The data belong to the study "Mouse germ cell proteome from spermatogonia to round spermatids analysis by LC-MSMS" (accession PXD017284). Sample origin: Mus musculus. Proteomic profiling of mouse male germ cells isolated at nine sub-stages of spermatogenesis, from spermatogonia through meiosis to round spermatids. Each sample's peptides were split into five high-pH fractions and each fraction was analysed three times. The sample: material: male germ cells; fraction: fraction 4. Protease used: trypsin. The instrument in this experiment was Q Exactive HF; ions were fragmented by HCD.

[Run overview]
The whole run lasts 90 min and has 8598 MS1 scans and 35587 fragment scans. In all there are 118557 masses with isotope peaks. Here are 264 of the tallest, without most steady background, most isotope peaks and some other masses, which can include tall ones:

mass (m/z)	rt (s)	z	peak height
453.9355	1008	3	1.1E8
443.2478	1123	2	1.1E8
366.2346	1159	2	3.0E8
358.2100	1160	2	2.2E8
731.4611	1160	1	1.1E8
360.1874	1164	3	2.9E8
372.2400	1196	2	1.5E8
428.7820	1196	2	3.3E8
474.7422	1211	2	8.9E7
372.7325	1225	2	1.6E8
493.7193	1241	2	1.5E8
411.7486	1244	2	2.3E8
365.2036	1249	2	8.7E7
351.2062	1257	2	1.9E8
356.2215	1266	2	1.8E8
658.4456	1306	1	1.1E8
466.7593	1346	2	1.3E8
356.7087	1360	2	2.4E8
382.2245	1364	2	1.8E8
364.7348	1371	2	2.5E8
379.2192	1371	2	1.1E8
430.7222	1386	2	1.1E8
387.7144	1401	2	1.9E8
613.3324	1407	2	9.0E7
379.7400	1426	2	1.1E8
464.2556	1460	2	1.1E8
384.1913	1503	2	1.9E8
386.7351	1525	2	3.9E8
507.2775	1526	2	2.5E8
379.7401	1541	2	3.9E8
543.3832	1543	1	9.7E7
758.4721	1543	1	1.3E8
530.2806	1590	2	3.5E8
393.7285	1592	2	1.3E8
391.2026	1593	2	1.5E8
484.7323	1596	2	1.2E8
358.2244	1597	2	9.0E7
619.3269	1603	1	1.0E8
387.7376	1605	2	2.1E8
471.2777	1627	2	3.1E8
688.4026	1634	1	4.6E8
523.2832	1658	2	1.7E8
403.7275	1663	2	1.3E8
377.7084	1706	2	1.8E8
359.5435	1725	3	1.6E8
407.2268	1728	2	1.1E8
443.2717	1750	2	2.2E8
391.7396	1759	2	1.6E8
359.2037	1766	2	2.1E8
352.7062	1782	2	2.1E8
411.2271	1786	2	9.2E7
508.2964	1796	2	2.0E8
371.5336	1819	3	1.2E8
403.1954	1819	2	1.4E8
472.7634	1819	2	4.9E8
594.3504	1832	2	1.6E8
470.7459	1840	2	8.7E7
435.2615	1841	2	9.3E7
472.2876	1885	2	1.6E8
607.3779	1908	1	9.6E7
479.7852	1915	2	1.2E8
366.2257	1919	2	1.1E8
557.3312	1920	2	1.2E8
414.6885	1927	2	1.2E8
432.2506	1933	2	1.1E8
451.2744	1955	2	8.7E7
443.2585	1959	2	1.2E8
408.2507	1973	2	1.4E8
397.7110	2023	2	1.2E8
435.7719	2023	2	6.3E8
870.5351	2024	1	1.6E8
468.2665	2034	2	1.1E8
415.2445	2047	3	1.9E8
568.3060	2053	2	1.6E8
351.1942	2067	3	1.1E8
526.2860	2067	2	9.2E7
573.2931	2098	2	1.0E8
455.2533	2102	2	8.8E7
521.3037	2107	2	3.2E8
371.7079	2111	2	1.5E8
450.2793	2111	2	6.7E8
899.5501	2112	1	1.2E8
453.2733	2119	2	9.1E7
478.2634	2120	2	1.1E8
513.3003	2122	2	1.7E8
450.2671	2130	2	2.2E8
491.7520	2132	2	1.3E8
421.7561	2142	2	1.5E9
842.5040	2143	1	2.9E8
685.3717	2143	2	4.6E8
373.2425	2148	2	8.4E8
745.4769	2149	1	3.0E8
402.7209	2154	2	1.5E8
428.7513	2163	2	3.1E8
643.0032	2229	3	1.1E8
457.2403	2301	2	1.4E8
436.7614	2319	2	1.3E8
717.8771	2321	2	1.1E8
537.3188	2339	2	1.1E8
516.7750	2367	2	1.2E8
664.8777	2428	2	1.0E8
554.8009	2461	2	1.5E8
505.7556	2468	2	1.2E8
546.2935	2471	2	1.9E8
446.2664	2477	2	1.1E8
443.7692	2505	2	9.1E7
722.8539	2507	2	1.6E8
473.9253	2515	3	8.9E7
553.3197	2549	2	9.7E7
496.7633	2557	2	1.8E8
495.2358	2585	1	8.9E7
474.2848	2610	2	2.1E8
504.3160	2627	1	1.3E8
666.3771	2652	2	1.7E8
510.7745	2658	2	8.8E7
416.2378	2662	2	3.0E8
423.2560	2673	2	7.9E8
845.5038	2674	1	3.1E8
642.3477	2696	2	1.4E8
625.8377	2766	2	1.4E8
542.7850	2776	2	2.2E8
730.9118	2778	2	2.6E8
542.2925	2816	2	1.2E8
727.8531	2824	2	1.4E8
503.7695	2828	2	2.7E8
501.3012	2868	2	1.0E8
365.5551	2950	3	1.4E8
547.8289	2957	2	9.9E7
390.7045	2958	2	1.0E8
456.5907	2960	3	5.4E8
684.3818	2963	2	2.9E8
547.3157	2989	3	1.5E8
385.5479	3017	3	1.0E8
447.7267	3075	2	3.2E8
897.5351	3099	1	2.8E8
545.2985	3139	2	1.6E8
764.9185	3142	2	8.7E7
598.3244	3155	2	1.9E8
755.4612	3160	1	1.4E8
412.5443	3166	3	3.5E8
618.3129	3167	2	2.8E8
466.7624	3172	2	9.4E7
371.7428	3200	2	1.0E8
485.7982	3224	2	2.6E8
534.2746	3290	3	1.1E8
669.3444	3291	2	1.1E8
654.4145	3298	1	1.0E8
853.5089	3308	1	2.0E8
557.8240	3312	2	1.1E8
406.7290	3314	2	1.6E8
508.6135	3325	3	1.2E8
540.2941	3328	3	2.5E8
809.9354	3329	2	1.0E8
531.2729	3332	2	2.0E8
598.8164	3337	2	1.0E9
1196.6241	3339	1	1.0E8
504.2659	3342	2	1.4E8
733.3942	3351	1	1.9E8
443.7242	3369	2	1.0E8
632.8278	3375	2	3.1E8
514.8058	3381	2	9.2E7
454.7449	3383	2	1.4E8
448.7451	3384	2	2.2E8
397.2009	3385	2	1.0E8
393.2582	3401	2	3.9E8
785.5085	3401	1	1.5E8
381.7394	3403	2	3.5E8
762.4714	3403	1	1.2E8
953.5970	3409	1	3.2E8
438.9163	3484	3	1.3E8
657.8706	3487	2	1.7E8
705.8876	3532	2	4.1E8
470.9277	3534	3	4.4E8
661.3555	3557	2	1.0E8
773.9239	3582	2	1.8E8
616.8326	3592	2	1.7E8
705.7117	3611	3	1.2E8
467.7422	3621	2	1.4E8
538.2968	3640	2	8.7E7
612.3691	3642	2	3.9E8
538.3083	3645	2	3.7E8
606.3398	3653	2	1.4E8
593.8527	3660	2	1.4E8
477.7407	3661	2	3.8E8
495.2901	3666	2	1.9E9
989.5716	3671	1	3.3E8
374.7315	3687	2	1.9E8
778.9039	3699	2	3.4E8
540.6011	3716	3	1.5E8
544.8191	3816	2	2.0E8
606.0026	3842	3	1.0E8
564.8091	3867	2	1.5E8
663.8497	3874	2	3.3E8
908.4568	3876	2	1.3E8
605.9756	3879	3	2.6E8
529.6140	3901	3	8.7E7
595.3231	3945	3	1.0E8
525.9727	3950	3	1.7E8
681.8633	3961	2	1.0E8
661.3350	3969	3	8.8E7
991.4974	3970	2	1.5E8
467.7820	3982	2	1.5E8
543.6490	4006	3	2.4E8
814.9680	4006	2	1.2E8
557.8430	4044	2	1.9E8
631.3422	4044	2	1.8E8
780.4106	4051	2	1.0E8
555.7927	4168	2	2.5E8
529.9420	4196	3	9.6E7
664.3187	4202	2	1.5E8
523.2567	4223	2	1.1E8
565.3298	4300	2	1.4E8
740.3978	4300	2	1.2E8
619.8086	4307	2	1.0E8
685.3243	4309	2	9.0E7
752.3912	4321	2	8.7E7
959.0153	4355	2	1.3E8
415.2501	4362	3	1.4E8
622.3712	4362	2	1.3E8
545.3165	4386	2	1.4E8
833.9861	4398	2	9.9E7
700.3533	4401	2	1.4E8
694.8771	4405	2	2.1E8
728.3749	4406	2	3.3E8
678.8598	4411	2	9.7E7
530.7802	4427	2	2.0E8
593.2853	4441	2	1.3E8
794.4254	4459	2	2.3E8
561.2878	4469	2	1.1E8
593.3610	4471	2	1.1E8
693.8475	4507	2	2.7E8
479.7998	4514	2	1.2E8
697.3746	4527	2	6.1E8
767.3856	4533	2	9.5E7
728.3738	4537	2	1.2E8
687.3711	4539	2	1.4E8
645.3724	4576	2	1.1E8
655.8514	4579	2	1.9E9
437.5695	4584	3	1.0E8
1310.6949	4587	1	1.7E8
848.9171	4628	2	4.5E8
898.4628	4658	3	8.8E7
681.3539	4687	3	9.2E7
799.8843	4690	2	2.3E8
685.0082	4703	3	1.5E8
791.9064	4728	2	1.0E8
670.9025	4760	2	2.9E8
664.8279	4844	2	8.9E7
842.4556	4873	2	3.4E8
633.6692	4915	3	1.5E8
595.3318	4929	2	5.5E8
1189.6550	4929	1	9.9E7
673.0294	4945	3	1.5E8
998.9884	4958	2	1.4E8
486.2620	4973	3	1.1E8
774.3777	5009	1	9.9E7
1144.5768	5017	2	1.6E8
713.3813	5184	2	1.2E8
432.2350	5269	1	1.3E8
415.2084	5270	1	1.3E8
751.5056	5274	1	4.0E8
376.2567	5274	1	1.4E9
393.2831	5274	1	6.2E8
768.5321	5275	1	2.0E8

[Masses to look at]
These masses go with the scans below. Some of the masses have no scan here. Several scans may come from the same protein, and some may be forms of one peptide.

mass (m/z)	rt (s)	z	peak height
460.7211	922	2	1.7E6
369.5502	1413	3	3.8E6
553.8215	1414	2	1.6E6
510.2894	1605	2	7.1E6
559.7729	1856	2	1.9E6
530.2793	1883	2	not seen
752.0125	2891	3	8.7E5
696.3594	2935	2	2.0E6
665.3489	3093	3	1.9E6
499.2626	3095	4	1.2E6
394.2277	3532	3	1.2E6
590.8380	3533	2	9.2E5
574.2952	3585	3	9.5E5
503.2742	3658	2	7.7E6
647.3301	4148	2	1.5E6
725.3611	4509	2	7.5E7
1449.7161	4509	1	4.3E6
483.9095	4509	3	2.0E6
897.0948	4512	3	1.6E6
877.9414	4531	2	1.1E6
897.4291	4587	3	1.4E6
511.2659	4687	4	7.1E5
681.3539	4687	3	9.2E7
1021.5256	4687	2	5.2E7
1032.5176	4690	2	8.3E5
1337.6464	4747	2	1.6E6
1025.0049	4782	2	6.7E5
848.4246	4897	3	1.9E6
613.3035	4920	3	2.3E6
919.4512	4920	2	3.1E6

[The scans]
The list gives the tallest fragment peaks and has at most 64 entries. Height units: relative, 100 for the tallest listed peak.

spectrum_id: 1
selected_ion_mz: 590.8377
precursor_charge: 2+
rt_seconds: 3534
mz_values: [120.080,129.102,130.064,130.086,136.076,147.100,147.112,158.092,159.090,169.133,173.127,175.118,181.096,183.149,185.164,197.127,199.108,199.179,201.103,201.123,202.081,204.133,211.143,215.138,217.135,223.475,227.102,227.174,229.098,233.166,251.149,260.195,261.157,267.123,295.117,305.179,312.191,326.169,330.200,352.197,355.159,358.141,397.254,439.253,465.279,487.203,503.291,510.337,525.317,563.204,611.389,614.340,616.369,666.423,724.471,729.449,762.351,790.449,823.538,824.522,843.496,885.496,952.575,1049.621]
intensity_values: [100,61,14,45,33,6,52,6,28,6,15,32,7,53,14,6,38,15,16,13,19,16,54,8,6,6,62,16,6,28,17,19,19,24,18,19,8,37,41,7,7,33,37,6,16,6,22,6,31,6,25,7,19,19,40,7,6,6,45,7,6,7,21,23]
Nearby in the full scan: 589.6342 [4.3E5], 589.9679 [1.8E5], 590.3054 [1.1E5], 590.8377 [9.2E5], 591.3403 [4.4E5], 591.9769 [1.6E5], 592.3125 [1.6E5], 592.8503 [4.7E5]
Candidates, best first:
1. MPEVITIHLK [secure]
Protein: Ubiquitin carboxyl-terminal hydrolase 1 (Usp1, Q8BJQ2)
Annotated peaks:
- y1-H2O, 129.102
- y1-NH3, 130.086
- y1, 147.112
- a2, 201.103
- b2, 229.098
- y2, 260.195
- internal PEV, 326.169
- internal TIH, 352.197
- b3, 358.141
- y3, 397.254
- internal PEVI, 439.253
- internal ITIH, 465.279
- y4, 510.337
- y9++, 525.317
- y5, 611.389
- y6, 724.471
- y7, 823.538
- y8, 952.575
- y9, 1049.621

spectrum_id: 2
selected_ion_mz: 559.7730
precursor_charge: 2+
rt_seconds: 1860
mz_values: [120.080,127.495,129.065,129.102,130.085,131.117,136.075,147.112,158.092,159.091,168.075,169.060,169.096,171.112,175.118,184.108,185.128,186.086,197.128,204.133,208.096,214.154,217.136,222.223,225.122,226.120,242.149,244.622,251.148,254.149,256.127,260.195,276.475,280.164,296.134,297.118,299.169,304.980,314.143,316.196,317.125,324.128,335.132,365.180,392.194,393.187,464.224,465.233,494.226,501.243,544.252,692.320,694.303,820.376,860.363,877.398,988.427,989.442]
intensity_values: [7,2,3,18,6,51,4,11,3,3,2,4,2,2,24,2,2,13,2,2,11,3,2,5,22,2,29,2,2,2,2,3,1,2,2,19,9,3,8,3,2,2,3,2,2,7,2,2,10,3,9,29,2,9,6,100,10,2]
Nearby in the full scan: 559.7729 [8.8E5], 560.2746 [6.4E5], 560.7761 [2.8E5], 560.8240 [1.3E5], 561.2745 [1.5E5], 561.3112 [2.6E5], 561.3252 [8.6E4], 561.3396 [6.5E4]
Candidates, best first:
1. LQGQMPASMR [secure]
Protein: Probable ATP-dependent RNA helicase DDX28 (Ddx28, Q9CWT6)
Annotated peaks:
- y1-NH3, 158.092
- internal PA, 169.096
- y1, 175.118
- internal QG, 186.086
- a2, 214.154
- b2-NH3, 225.122
- b2, 242.149
- internal PAS, 256.127
- b3, 299.169
- internal QGQ, 314.143
- internal GQM, 317.125
- y3, 393.187
- y4, 464.224
- y9-H2O++, 494.226
- y5-NH3, 544.252
- y6, 692.320
- y7, 820.376
- y8-NH3, 860.363
- y8, 877.398
- y9-NH3, 988.427

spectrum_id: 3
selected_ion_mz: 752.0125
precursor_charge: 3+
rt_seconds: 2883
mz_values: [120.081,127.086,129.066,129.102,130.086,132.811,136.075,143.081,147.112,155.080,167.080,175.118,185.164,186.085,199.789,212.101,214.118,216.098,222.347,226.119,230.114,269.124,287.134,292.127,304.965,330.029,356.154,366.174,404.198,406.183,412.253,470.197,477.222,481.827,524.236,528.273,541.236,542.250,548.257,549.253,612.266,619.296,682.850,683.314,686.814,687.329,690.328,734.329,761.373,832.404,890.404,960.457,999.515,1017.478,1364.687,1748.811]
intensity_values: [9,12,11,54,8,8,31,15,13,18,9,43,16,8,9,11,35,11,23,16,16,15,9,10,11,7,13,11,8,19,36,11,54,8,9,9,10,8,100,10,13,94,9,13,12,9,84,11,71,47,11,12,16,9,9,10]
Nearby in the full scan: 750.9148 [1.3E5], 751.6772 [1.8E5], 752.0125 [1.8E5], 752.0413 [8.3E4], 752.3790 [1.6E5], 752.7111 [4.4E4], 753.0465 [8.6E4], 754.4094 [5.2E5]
Candidates, best first:
1. GAASSSVSFSPGGGSGGAAAAAAAAC(+57.02)R with an M+1 precursor [secure]
Protein: Myb/SANT-like DNA-binding domain-containing protein 2 (Msantd2, Q6NZR2)
Annotated peaks:
- immonium F, 120.081
- internal PG-CO, 127.086
- b2, 129.066
- internal AA, 143.081
- internal PG, 155.080
- y1, 175.118
- internal GGA, 186.085
- internal PGG, 212.101
- internal AAA, 214.118
- internal AAS, 230.114
- b4-H2O, 269.124
- b4, 287.134
- b5-H2O, 356.154
- y3, 406.183
- y4, 477.222
- b7-H2O, 542.250
- y5, 548.257
- y6, 619.296
- y17++, 686.814
- y7, 690.328
- y8, 761.373
- y9, 832.404
- y11, 960.457
- y12, 1017.478

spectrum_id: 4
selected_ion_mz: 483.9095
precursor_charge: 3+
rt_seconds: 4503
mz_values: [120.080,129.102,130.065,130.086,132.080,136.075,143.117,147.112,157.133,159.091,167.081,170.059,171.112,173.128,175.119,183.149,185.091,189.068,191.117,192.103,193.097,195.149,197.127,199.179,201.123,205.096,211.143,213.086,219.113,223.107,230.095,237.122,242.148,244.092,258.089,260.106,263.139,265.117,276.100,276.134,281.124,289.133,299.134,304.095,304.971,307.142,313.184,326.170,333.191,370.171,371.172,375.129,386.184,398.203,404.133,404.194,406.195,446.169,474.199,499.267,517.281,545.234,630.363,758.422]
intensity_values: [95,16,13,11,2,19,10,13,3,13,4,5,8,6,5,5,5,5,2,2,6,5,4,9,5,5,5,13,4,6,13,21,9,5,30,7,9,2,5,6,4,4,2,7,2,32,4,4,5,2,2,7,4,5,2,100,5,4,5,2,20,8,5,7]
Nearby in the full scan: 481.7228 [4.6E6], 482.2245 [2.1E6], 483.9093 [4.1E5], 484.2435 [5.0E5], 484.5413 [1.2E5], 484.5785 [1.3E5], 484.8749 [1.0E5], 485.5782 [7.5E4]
Candidates, best first:
1. VADGMAFGALLPC(+57.02)K [secure]
Protein: Poly [ADP-ribose] polymerase (Parp1, Q921K2)
Annotated peaks:
- immonium F, 120.080
- y1-H2O, 129.102
- y1-NH3, 130.086
- a2, 143.117
- y1, 147.112
- b2, 171.112
- internal LP-CO, 183.149
- internal GM, 189.068
- internal AF-CO, 191.117
- internal FG, 205.096
- internal LP, 211.143
- internal AF, 219.113
- internal PC(+57.02)-CO, 230.095
- internal GAL, 242.148
- internal ADG, 244.092
- internal PC(+57.02), 258.089
- internal GMA, 260.106
- internal AFG, 276.134
- y2-H2O, 289.133
- internal DGM, 304.095
- y2, 307.142
- internal LPC(+57.02), 371.172
- internal ADGM, 375.129
- y3-H2O, 386.184
- y3, 404.194
- b5, 474.199
- y4-H2O, 499.267
- y4, 517.281
- b6, 545.234
- y5, 630.363
- y7, 758.422

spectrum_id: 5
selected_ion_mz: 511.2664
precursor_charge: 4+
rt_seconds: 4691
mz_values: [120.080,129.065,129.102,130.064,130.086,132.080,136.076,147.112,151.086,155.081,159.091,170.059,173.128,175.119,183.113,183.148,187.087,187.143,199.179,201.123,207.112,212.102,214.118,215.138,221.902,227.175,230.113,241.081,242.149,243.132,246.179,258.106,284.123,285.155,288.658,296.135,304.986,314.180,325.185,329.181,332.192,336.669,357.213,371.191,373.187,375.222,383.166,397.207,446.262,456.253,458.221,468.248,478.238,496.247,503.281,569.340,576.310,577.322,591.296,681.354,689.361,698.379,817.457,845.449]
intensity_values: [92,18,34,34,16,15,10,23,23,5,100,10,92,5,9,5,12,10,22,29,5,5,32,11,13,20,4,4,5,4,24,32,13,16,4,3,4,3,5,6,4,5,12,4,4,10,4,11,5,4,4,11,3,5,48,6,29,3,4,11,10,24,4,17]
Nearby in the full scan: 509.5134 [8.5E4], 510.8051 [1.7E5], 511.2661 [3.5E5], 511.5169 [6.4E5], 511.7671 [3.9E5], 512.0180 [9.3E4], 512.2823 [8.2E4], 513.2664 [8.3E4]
Candidates, best first:
1. SLQELLSAHSLSSWGAEVK [secure]
Protein: Poly [ADP-ribose] polymerase (Parp1, Q921K2)
Annotated peaks:
- y1-H2O, 129.102
- y1-NH3, 130.086
- y1, 147.112
- immonium W, 159.091
- a2, 173.128
- b2-H2O, 183.113
- b2, 201.123
- y2, 246.179
- internal GAE, 258.106
- internal SAH, 296.135
- b3, 329.181
- y6-NH3++, 336.669
- y3-H2O, 357.213
- internal LQE, 371.191
- y3, 375.222
- internal SAHS, 383.166
- y4, 446.262
- b4, 458.221
- y5, 503.281
- p+++, 681.354
- y6, 689.361
Apparently also in the isolation window: RIDALEFLPFQGK, 3+, precursor 511.95. Ions: y3 332.192, b4 456.253, b5 569.340, y5 576.310, b6 698.379, b7 845.449

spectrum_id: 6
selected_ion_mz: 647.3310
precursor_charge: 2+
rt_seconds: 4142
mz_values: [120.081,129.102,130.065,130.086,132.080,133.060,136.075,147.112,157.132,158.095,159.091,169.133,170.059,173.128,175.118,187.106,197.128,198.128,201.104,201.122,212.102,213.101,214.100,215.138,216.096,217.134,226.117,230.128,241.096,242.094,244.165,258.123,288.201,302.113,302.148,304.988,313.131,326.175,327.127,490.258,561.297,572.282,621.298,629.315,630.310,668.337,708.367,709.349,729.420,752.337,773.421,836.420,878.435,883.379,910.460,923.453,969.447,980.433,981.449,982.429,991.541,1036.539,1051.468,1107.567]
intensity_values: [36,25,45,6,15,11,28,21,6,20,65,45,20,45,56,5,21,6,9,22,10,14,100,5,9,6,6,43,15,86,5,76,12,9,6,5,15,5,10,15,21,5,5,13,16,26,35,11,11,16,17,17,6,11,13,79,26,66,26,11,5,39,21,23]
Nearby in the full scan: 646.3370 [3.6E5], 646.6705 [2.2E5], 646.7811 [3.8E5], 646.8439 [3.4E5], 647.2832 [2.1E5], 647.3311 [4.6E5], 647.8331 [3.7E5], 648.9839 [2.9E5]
Candidates, best first:
1. WAISQFASVER [secure]
Protein: Ubiquitin carboxyl-terminal hydrolase 1 (Usp1, Q8BJQ2)
Annotated peaks:
- immonium F, 120.081
- immonium W, 159.091
- y1, 175.118
- a2, 230.128
- b2, 258.123
- y4, 490.258
- y5, 561.297
- y6, 708.367
- y7, 836.420
- y8, 923.453
- y9, 1036.539
- y10, 1107.567

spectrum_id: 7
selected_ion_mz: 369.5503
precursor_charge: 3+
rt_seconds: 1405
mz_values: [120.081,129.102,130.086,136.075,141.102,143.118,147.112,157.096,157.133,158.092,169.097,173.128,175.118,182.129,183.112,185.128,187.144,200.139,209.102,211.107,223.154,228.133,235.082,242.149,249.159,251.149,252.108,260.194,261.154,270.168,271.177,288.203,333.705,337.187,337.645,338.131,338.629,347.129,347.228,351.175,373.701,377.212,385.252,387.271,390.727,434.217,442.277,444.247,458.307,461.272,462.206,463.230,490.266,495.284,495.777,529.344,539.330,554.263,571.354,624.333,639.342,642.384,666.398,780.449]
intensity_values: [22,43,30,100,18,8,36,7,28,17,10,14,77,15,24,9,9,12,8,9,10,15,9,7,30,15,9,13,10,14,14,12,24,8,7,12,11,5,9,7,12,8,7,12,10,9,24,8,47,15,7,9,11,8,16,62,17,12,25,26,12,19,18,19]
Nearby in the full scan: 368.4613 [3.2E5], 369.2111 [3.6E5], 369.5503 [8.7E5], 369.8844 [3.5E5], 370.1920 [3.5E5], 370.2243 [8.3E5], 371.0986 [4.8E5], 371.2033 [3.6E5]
Candidates, best first:
1. VQVNHAAVLR [secure]
Protein: Deoxyribose-phosphate aldolase (Dera, Q91YP3)
Annotated peaks:
- y1-NH3, 158.092
- y1, 175.118
- a2, 200.139
- b2-NH3, 211.107
- b2, 228.133
- internal AAV, 242.149
- y2-NH3, 271.177
- y2, 288.203
- y6++, 333.705
- internal VNH, 351.175
- y3, 387.271
- y7++, 390.727
- y4, 458.307
- y9-NH3++, 495.777
- y5, 529.344
- y6, 666.398
- y7, 780.449

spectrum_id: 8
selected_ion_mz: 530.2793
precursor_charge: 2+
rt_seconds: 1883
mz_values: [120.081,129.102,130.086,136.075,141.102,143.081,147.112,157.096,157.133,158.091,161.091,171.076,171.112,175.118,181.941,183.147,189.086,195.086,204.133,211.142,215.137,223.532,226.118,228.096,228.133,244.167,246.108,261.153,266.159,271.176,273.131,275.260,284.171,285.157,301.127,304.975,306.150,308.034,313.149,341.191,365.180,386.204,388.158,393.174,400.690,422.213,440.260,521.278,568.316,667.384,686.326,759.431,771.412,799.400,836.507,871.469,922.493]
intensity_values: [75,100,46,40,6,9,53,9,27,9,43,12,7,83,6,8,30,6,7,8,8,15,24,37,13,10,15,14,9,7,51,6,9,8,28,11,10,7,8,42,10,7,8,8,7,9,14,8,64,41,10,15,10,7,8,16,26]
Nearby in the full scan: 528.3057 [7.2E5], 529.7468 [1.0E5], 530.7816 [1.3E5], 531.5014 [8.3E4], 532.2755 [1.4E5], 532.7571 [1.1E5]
Candidates, best first:
1. TSGFVGAVGHK [secure]
Protein: Peroxisomal multifunctional enzyme type 2 (Hsd17b4, P51660)
Annotated peaks:
- immonium F, 120.081
- y1-H2O, 129.102
- y1-NH3, 130.086
- y1, 147.112
- internal VG, 157.096
- a2, 161.091
- b2-H2O, 171.076
- internal AV, 171.112
- b2, 189.086
- internal GH, 195.086
- b3-H2O, 228.096
- internal VGA, 228.133
- b3, 246.108
- y2-H2O, 266.159
- y2, 284.171
- y3, 341.191
- a4, 365.180
- b4, 393.174
- y4, 440.260
- p-H2O++, 521.278
- y6, 568.316
- y7, 667.384
- y9, 871.469

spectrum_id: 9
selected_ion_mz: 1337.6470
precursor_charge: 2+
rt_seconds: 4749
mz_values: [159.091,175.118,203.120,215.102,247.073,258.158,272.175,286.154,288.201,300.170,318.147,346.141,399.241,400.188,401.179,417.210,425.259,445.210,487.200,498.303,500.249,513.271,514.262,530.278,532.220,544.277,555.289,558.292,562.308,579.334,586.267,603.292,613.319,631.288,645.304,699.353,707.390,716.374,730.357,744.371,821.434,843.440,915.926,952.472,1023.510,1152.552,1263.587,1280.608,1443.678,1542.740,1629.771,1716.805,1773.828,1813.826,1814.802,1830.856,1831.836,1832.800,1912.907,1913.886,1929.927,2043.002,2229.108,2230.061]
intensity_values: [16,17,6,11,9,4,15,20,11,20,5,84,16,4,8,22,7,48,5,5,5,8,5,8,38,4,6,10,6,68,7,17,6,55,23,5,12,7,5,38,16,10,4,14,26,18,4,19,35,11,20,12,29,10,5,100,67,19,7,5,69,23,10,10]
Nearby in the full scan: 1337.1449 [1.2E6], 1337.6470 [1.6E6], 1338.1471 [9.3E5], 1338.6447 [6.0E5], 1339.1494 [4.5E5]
Candidates, best first:
1. VDMVWIVGGSSVYQEAMNQPGHLR with an M+1 precursor [secure]
Protein: Dihydrofolate reductase (Dhfr, P00375)
Annotated peaks:
- immonium W, 159.091
- y1, 175.118
- b2, 215.102
- internal DM, 247.073
- internal VW-CO, 258.158
- internal WI-CO, 272.175
- internal VW, 286.154
- y2, 288.201
- internal WI, 300.170
- a3, 318.147
- b3, 346.141
- y3, 425.259
- b4, 445.210
- internal VWIV, 498.303
- internal MVWI, 530.278
- internal DMVW, 532.220
- y5-NH3, 562.308
- y5, 579.334
- a5, 603.292
- b5, 631.288
- y6, 707.390
- a6, 716.374
- b6, 744.371
- y7, 821.434
- b7, 843.440
- y17++, 915.926
- y8, 952.472
- y9, 1023.510
- y10, 1152.552
- y11-NH3, 1263.587
- y11, 1280.608
- y12, 1443.678
- y13, 1542.740
- y14, 1629.771
- y15, 1716.805
- y16, 1773.828
- y17-NH3, 1813.826
- y17, 1830.856
- y18, 1929.927
- y19, 2043.002

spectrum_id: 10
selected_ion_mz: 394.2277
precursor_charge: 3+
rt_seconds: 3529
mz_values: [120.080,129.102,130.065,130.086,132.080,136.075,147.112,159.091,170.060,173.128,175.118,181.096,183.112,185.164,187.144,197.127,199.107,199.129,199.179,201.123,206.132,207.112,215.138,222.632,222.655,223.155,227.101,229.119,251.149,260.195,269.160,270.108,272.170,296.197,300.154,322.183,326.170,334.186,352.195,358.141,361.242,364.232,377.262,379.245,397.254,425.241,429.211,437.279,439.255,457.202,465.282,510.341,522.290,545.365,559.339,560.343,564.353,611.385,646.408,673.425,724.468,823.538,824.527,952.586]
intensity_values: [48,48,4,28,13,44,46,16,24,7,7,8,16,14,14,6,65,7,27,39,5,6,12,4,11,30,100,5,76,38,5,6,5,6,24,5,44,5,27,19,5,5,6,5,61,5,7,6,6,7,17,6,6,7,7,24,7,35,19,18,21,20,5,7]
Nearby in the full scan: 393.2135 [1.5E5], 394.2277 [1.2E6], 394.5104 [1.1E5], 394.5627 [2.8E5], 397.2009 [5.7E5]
Same neutral mass as scan 1, in a different charge state and at about the same time. Shared peaks include scan 1's y1, y2, y3, y4, y5, y6, y7 and y8.
Candidates, best first:
1. MPEVITIHLK [secure]
Protein: Ubiquitin carboxyl-terminal hydrolase 1 (Usp1, Q8BJQ2)
Annotated peaks:
- y1-H2O, 129.102
- y1-NH3, 130.086
- y1, 147.112
- y3++, 199.129
- y2, 260.195
- internal PEV, 326.170
- internal TIH-H2O, 334.186
- internal TIH, 352.195
- b3, 358.141
- internal IHL, 364.232
- y3-H2O, 379.245
- y3, 397.254
- internal PEVI, 439.255
- internal ITIH, 465.282
- y4, 510.341
- y5, 611.385
- y6, 724.468
- y7, 823.538
- y8, 952.586

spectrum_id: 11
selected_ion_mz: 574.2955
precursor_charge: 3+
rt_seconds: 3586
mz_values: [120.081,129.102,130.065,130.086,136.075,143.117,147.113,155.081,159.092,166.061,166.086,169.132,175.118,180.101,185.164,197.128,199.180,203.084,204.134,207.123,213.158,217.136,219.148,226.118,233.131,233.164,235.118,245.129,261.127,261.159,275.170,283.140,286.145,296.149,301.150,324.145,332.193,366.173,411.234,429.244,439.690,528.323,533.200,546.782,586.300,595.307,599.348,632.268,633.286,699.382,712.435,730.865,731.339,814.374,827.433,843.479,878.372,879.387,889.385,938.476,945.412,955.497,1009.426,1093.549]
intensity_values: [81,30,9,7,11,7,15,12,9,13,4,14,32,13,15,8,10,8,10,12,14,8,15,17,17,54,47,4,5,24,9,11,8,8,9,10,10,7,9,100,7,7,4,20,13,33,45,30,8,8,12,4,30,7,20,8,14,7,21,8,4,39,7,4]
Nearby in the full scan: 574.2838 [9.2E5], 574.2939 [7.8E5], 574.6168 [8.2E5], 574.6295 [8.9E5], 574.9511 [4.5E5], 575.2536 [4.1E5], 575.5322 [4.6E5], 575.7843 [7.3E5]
Candidates, best first:
1. IFVGDPHQQIYTFR [secure]
Protein: F-box DNA helicase 1 (Fbh1, Q8K2I9)
Annotated peaks:
- immonium F, 120.081
- immonium Y, 136.075
- y1, 175.118
- a2, 233.164
- b2, 261.159
- y8++, 546.782
- y4, 586.300
- y9++, 595.307
- y5, 699.382
- y12++, 730.865
- y6, 827.433
- y7-NH3, 938.476
- y7, 955.497

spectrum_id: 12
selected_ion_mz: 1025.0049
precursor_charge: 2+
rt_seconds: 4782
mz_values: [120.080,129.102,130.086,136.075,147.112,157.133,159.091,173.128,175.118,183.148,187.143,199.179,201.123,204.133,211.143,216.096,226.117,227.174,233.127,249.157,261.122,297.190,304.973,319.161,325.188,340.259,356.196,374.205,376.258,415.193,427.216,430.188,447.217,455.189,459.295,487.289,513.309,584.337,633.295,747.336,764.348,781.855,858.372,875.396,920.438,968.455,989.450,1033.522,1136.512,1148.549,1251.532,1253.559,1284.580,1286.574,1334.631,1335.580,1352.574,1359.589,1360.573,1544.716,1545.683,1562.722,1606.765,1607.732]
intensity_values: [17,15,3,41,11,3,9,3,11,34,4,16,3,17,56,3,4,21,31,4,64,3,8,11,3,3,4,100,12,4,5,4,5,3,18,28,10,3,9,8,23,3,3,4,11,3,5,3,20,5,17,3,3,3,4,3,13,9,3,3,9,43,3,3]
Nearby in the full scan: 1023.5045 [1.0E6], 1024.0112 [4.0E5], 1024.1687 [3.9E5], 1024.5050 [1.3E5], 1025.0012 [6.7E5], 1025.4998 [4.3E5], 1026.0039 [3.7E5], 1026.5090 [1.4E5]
Candidates, best first:
1. IPYLPITN(+0.98)FNQNWQDGK [secure]
Protein: Filamin-B (Flnb, Q80X90)
Annotated peaks:
- immonium F, 120.080
- y1-H2O, 129.102
- y1-NH3, 130.086
- immonium Y, 136.075
- y1, 147.112
- immonium W, 159.091
- a2, 183.148
- y2, 204.133
- b2, 211.143
- internal PY-CO, 233.127
- internal PY, 261.122
- y3, 319.161
- b3-H2O, 356.196
- b3, 374.205
- internal PITN(+0.98), 427.216
- y4-NH3, 430.188
- y4, 447.217
- a4, 459.295
- b4, 487.289
- b5, 584.337
- y5, 633.295
- y6, 747.336
- y13++, 781.855
- y7-NH3, 858.372
- y7, 875.396
- y16++, 968.455
- y8, 989.450
- y9, 1136.512
- y10, 1251.532
- y11, 1352.574
- y13-H2O, 1544.716
- y13-NH3, 1545.683
- y13, 1562.722

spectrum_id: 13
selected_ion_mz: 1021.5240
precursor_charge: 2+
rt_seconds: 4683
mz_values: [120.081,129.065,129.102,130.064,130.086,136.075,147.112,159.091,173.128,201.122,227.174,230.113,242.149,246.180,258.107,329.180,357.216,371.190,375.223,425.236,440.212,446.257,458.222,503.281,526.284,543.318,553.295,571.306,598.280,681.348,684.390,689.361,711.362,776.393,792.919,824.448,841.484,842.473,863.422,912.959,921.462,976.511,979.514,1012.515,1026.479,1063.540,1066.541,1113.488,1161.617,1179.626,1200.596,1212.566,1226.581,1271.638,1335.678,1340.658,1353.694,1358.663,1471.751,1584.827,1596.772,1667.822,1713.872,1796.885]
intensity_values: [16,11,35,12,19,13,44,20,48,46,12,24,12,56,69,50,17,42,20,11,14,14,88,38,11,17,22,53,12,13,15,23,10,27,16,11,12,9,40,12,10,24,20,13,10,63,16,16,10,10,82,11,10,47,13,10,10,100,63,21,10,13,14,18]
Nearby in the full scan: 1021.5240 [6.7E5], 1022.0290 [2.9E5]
The same neutral mass as scan 5, in a different charge state and at about the same time. Shared peaks include that scan's b3, b4, y1, y2, y3, y4, y5 and y6.
Candidates, best first:
1. SLQELLSAHSLSSWGAEVK [secure]
Protein: Poly [ADP-ribose] polymerase (Parp1, Q921K2)
Annotated peaks:
- internal GA, 129.065
- y1-H2O, 129.102
- y1-NH3, 130.086
- y1, 147.112
- immonium W, 159.091
- a2, 173.128
- b2, 201.122
- internal LL, 227.174
- internal QE-CO, 230.113
- internal LQ, 242.149
- y2, 246.180
- internal QE, 258.107
- b3, 329.180
- y3-H2O, 357.216
- internal LQE, 371.190
- y3, 375.223
- b4-H2O, 440.212
- y4, 446.257
- b4, 458.222
- y5, 503.281
- b5-H2O, 553.295
- b5, 571.306
- b6, 684.390
- y6, 689.361
- y7, 776.393
- y15++, 792.919
- b8-H2O, 824.448
- y8, 863.422
- y17-NH3++, 912.959
- y17++, 921.462
- y9, 976.511
- b9, 979.514
- p-H2O++, 1012.515
- y10, 1063.540
- b10, 1066.541
- b11-H2O, 1161.617
- b11, 1179.626
- y11, 1200.596
- y12, 1271.638
- b13-H2O, 1335.678
- y13-H2O, 1340.658
- b13, 1353.694
- y13, 1358.663
- y14, 1471.751
- y15, 1584.827
- b15, 1596.772
- b16, 1667.822
- y16, 1713.872
- b17, 1796.885

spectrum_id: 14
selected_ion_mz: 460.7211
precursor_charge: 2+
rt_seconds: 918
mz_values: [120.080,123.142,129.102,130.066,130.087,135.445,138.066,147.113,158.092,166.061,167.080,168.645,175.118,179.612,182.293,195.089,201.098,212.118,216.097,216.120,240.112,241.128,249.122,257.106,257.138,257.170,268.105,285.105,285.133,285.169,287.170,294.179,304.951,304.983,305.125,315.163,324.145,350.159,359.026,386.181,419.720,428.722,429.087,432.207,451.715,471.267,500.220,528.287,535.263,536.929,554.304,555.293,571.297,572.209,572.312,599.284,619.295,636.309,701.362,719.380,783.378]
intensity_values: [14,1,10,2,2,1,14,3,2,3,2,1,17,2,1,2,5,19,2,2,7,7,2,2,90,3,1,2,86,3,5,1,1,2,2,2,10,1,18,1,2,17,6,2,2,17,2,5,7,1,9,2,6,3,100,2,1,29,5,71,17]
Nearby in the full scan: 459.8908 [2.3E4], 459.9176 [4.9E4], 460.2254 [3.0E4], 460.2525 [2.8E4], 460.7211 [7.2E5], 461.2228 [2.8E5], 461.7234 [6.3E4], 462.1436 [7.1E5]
Candidates, best first:
1. HFTGGVM(+15.99)R [secure]
Protein: Lymphocyte-specific helicase (Hells, Q60848)
Annotated peaks:
- immonium F, 120.080
- y1-NH3, 158.092
- y1, 175.118
- internal TGG, 216.097
- internal FT, 249.122
- a2, 257.138
- b2, 285.133
- y2-NH3, 305.125
- internal TGGV, 315.163
- b3, 386.181
- p-CH4SO++, 428.722
- p-H2O++, 451.715
- y5-CH4SO, 471.267
- b5, 500.220
- y5, 535.263
- a6, 571.297
- y6-CH4SO, 572.312
- b6, 599.284
- y6, 636.309
- y7-CH4SO, 719.380
- y7, 783.378

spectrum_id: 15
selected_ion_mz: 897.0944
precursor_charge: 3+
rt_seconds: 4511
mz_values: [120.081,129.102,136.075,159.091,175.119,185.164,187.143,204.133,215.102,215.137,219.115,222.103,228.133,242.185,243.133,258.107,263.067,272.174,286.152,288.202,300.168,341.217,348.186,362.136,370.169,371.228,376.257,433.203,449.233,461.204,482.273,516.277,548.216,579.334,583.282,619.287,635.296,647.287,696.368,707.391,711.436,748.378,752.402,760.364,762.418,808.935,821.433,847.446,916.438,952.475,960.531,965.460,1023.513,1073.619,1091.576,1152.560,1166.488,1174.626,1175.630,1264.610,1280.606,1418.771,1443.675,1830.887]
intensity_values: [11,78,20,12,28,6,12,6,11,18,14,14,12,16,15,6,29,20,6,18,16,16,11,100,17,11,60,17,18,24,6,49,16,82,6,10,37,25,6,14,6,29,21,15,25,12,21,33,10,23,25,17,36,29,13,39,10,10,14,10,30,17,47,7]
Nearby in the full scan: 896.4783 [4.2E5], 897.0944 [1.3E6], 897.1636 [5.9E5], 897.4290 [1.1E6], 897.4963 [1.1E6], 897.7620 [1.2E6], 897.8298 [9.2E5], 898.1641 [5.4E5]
Candidates, best first:
1. VDM(+15.99)VWIVGGSSVYQEAMNQPGHLR [secure]
Protein: Dihydrofolate reductase (Dhfr, P00375)
Annotated peaks:
- immonium Y, 136.075
- immonium W, 159.091
- y1, 175.119
- b2, 215.102
- internal QE, 258.107
- internal DM(+15.99), 263.067
- internal WI-CO, 272.174
- internal VW, 286.152
- y2, 288.202
- internal WI, 300.168
- b3, 362.136
- b4, 461.204
- internal DM(+15.99)VW, 548.216
- y5, 579.334
- b5-CH4SO, 583.282
- a5, 619.287
- b5, 647.287
- b6-CH4SO, 696.368
- y6, 707.391
- b6, 760.364
- y7, 821.433
- y8, 952.475
- y18++, 965.460
- y9, 1023.513
- y10, 1152.560
- y11, 1280.606
- y12, 1443.675
Apparently also in the isolation window: LKEQLVQAVHDNQILIVIGETGSGK, 3+, precursor 897.16. Ions: y2 204.133, b2 242.185, y4 348.186, b3 371.228, y5 449.233, y7 635.296, b6 711.436, y8 748.378, y9 847.446, y10 960.531, y11 1073.619

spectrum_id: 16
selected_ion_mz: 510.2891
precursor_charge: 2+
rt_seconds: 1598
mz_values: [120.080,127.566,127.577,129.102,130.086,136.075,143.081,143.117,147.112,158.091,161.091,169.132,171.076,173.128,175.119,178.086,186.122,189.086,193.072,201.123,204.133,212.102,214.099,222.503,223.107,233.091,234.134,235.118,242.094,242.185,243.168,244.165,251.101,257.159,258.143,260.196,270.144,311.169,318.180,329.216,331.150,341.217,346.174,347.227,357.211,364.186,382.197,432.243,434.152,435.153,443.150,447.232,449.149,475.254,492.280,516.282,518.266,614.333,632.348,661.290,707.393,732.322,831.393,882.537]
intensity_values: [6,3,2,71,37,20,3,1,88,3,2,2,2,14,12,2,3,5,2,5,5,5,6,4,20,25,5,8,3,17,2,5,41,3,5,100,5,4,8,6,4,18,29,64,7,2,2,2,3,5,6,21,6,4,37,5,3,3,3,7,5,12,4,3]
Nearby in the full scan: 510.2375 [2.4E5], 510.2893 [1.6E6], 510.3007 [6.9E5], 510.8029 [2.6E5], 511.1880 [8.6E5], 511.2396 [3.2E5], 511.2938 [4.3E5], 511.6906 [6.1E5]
Candidates, best first: no peptide assigned

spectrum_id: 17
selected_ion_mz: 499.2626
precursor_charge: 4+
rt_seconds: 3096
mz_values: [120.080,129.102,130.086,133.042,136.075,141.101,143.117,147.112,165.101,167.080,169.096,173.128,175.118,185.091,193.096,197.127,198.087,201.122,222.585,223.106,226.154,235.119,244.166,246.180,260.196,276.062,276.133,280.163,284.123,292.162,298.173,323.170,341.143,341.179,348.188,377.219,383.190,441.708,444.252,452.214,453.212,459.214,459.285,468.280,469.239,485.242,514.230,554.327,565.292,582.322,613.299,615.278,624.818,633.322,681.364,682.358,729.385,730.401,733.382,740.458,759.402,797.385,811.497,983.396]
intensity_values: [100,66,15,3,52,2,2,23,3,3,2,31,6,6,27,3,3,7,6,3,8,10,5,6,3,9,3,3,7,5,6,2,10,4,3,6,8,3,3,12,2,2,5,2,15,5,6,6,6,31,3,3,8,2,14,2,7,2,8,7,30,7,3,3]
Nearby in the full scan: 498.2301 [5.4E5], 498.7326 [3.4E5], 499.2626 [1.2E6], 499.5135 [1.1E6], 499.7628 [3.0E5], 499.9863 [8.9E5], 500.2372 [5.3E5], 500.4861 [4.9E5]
Candidates, best first:
1. KPDQIFQSYKPGEVMVK [secure]
Protein: Ubiquitin carboxyl-terminal hydrolase 47 (Usp47, Q8BY87)
Annotated peaks:
- immonium F, 120.080
- y1-H2O, 129.102
- y1-NH3, 130.086
- immonium Y, 136.075
- y1, 147.112
- b2, 226.154
- b4++, 235.119
- y2, 246.180
- internal FQ, 276.133
- internal PGE, 284.123
- internal YK, 292.162
- b3-H2O, 323.170
- internal PDQ, 341.143
- b3, 341.179
- y3, 377.219
- internal PGEV, 383.190
- y8++, 444.252
- b4-NH3, 452.214
- b4, 469.239
- internal PGEVM, 514.230
- a5, 554.327
- b5-NH3, 565.292
- b5, 582.322
- internal PGEVMV, 613.299
- y11-NH3++, 624.818
- y11++, 633.322
- b6, 729.385
- y7, 759.402

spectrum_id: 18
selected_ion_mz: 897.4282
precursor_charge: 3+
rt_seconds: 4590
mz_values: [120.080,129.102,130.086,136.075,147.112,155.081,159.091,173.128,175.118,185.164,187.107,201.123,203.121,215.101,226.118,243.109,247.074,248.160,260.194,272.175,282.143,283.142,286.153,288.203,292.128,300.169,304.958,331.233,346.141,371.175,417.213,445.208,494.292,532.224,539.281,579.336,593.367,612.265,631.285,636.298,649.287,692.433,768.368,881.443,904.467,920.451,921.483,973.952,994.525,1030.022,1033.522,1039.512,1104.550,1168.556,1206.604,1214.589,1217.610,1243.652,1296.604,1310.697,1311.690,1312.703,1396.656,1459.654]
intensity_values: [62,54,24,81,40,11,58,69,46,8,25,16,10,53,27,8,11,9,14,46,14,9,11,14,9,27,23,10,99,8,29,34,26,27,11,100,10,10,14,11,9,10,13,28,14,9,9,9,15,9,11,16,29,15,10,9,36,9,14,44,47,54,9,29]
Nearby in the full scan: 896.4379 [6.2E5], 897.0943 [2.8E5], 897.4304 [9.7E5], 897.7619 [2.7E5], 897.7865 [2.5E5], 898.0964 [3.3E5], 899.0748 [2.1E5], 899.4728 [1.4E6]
Candidates, best first:
1. VDMVWIVGGSSVYQEAM(+15.99)NQPGHLR with an M+1 precursor [probable]
Protein: Dihydrofolate reductase (Dhfr, P00375)
Annotated peaks:
- immonium Y, 136.075
- immonium W, 159.091
- y1, 175.118
- a2, 187.107
- b2, 215.101
- y2, 288.203
- b3, 346.141
- a4, 417.213
- b4, 445.208
- internal DMVW, 532.224
- y5, 579.336
- b5, 631.285
- y8-CH4SO, 904.467
- y19++, 1030.022
- y9, 1039.512
- y10-CH4SO, 1104.550
- y10, 1168.556
- y11, 1296.604
- y12, 1459.654

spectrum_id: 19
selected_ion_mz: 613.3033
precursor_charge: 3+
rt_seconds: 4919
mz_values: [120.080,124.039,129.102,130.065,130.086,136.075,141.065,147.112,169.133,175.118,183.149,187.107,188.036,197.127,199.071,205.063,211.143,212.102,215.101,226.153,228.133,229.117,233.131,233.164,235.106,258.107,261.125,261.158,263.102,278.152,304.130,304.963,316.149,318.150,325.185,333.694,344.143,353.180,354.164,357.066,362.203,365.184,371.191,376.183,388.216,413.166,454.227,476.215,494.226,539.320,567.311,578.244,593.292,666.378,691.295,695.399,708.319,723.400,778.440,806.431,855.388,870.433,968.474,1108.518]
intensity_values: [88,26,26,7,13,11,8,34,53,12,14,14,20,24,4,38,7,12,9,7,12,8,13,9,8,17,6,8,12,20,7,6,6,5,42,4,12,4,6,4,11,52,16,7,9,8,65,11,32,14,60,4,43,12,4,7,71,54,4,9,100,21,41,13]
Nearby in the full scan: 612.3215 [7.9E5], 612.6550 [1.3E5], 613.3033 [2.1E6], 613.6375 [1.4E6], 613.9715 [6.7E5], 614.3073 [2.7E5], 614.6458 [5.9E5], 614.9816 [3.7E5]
Candidates, best first:
1. PVQELVGM(+15.99)IFDVESMK [secure]
Protein: Poly [ADP-ribose] polymerase (Parp1, Q921K2)
Annotated peaks:
- immonium F, 120.080
- y1-H2O, 129.102
- y1-NH3, 130.086
- y1, 147.112
- a2, 169.133
- internal DV-CO, 187.107
- b2, 197.127
- internal GM(+15.99), 205.063
- internal DV, 215.101
- internal VQ, 228.133
- internal VE, 229.117
- internal IF-CO, 233.164
- internal FD-CO, 235.106
- internal QE, 258.107
- y2-NH3, 261.125
- internal IF, 261.158
- internal FD, 263.102
- y2, 278.152
- internal VGM(+15.99), 304.130
- internal VES, 316.149
- b3, 325.185
- internal DVE, 344.143
- internal QEL-H2O, 353.180
- y3, 365.184
- internal QEL, 371.191
- internal IFD, 376.183
- b4, 454.227
- y4-H2O, 476.215
- y4, 494.226
- a5, 539.320
- b5, 567.311
- y5, 593.292
- b6, 666.378
- y6-NH3, 691.295
- y6, 708.319
- b7, 723.400
- y7, 855.388
- b8, 870.433
- y8, 968.474

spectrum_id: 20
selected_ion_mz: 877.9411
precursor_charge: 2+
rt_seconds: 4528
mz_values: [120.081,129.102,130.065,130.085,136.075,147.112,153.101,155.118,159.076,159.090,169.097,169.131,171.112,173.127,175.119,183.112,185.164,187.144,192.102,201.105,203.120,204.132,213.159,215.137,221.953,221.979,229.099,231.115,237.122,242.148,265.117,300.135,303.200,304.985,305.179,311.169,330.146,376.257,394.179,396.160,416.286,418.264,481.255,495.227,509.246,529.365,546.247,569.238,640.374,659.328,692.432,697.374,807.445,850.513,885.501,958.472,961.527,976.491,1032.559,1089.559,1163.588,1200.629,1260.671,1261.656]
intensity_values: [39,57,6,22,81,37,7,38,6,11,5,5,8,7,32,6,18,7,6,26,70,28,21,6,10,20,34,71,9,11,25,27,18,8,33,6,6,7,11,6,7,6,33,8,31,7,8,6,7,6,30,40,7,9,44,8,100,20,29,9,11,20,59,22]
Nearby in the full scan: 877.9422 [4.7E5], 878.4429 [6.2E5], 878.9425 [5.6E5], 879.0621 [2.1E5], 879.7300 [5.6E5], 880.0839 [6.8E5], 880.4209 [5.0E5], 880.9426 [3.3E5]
Candidates, best first:
1. VMYTPMAPGN(+0.98)YLIGVK [secure]
Protein: Filamin-B (Flnb, Q80X90)
Annotated peaks:
- y1-H2O, 129.102
- y1-NH3, 130.085
- immonium Y, 136.075
- y1, 147.112
- internal AP, 169.097
- internal IG, 171.112
- internal PM-CO, 201.105
- a2, 203.120
- internal PM, 229.099
- b2, 231.115
- internal YT-CO, 237.122
- internal YT, 265.117
- internal PMA, 300.135
- y3, 303.200
- internal TPM, 330.146
- b3, 394.179
- internal MYT, 396.160
- y4, 416.286
- b4, 495.227
- y5, 529.365
- internal PMAPGN(+0.98), 569.238
- y6, 692.432
- y7, 807.445
- y9, 961.527
- y10, 1032.559
- y12, 1260.671

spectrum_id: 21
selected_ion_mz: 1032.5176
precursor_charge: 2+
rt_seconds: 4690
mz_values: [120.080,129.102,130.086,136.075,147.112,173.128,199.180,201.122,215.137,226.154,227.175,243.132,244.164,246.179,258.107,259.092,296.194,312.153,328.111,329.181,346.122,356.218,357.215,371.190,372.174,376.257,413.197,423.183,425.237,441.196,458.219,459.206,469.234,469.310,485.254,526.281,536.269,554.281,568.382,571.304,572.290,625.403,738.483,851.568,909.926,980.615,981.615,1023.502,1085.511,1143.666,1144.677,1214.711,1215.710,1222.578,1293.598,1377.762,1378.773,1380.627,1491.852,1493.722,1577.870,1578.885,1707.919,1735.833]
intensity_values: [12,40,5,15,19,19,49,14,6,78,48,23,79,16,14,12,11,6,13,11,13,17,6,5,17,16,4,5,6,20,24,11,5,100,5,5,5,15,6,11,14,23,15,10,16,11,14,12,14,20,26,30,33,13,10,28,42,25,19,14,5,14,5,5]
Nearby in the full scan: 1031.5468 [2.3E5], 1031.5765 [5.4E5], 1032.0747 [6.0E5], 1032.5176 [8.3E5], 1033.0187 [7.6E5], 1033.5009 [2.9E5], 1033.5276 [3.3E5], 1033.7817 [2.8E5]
Relative to scan 5, the neutral mass is about 21.98 Da heavier. The peaks in common include that scan's b2, b3, b4, y1 and y2.
Candidates, best first:
1. SLQELLSAHSLSSWGAEVK and a sodium ion in place of a proton (+21.982 Da), position not fixed by the fragments [probable]
Protein: Poly [ADP-ribose] polymerase (Parp1, Q921K2)
Annotated peaks:
- y1-H2O, 129.102
- y1-NH3, 130.086
- y1, 147.112
- a2, 173.128
- b2, 201.122
- y2, 246.179
- b3-NH3, 312.153
- b3, 329.181
- internal LQE, 371.190
- b4-NH3, 441.196
- b4, 458.219
- b5-NH3, 554.281
- b5, 571.304
- b17++, 909.926
- p-H2O++, 1023.502
- y10, 1085.511
- y11, 1222.578
- y12, 1293.598
- y13, 1380.627
- y14, 1493.722
- y16, 1735.833

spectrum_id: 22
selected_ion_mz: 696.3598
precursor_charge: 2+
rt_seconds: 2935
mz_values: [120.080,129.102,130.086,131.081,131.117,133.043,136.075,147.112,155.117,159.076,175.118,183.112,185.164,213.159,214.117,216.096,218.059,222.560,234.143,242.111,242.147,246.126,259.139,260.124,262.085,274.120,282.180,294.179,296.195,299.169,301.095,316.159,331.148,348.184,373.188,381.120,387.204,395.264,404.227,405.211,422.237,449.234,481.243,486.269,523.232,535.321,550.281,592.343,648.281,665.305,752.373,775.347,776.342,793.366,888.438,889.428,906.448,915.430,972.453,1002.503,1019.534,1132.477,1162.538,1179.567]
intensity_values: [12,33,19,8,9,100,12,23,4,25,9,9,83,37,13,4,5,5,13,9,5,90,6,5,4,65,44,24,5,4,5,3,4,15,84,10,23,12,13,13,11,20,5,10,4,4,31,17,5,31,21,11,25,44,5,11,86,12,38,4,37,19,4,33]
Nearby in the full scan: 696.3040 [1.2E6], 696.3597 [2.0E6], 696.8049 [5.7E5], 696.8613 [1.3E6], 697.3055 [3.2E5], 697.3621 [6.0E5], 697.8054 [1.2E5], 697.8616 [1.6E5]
Candidates, best first:
1. VLC(+57.02)IIQDTTNSK [secure]
Protein: Ubiquitin carboxyl-terminal hydrolase 47 (Usp47, Q8BY87)
Annotated peaks:
- y1-H2O, 129.102
- y1-NH3, 130.086
- immonium C(cam), 133.043
- y1, 147.112
- a2, 185.164
- b2, 213.159
- internal TN, 216.096
- y2, 234.143
- internal IQ, 242.147
- internal LC(+57.02)-CO, 246.126
- internal LC(+57.02), 274.120
- y3, 348.184
- b3, 373.188
- internal LC(+57.02)I, 387.204
- y4, 449.234
- b4, 486.269
- y5, 550.281
- y6-NH3, 648.281
- y6, 665.305
- y7-H2O, 775.347
- y7-NH3, 776.342
- y7, 793.366
- y8-H2O, 888.438
- y8-NH3, 889.428
- y8, 906.448
- y9-NH3, 1002.503
- y9, 1019.534
- y10-NH3, 1162.538
- y10, 1179.567
Apparently also in the isolation window: TGTC(+57.02)GYC(+57.02)GLQFK, 2+, precursor 696.30. Ions: b2 159.076, b3 260.124, y2 294.179, y3 422.237, y4 535.321, y5 592.343, y6 752.373, y7 915.430, y8 972.453

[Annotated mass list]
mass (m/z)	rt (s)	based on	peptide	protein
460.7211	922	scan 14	HFTGGVM(+15.99)R	Hells
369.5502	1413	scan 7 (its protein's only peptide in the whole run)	VQVNHAAVLR	Dera (rests on one peptide)
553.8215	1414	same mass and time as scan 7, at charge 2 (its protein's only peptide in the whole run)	VQVNHAAVLR	Dera (rests on one peptide)
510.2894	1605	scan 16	not assigned	-
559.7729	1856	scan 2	LQGQMPASMR	Ddx28
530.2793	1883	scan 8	TSGFVGAVGHK	Hsd17b4
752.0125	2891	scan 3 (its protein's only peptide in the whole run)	GAASSSVSFSPGGGSGGAAAAAAAAC(+57.02)R with an M+1 precursor	Msantd2 (rests on one peptide)
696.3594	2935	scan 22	VLC(+57.02)IIQDTTNSK	Usp47
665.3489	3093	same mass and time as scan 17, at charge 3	KPDQIFQSYKPGEVMVK	Usp47
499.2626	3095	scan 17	KPDQIFQSYKPGEVMVK	Usp47
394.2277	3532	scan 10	MPEVITIHLK	Usp1
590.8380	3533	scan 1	MPEVITIHLK	Usp1
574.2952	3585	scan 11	IFVGDPHQQIYTFR	Fbh1
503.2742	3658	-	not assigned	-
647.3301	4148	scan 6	WAISQFASVER	Usp1
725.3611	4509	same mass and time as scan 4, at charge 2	VADGMAFGALLPC(+57.02)K	Parp1
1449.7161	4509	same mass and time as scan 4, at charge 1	VADGMAFGALLPC(+57.02)K	Parp1
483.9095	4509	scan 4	VADGMAFGALLPC(+57.02)K	Parp1
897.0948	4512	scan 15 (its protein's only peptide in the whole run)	VDM(+15.99)VWIVGGSSVYQEAMNQPGHLR	Dhfr (rests on one peptide)
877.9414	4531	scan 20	VMYTPMAPGN(+0.98)YLIGVK	Flnb
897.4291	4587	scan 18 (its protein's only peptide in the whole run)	VDMVWIVGGSSVYQEAM(+15.99)NQPGHLR with an M+1 precursor	Dhfr (rests on one peptide)
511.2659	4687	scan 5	SLQELLSAHSLSSWGAEVK	Parp1
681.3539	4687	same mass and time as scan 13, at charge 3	SLQELLSAHSLSSWGAEVK	Parp1
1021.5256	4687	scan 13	SLQELLSAHSLSSWGAEVK	Parp1
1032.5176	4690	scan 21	SLQELLSAHSLSSWGAEVK with a sodium ion in place of a proton (+21.982 Da) (unlocalised)	Parp1
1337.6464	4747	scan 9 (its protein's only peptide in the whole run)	VDMVWIVGGSSVYQEAMNQPGHLR with an M+1 precursor	Dhfr (rests on one peptide)
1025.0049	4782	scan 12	IPYLPITN(+0.98)FNQNWQDGK	Flnb
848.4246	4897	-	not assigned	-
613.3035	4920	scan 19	PVQELVGM(+15.99)IFDVESMK	Parp1
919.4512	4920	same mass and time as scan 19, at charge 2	PVQELVGM(+15.99)IFDVESMK	Parp1

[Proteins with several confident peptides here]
- Scans 1, 6 and 10: 2 peptides of Ubiquitin carboxyl-terminal hydrolase 1 (Usp1, Q8BJQ2). These scans cover residues 486-496 and 523-532 of its 784 residues.
- Scans 4, 5, 13, 19 and 21: 3 peptides of Poly [ADP-ribose] polymerase (Parp1, Q921K2). These scans cover residues 284-297, 469-487 and 668-683 of its 1014 residues.
- Scans 12 and 20: 2 peptides of Filamin-B (Flnb, Q80X90). These scans cover residues 153-169 and 2440-2455 of its 2602 residues.
- Scans 17 and 22: 2 peptides of Ubiquitin carboxyl-terminal hydrolase 47 (Usp47, Q8BY87). These scans cover residues 43-54 and 701-717 of its 1376 residues.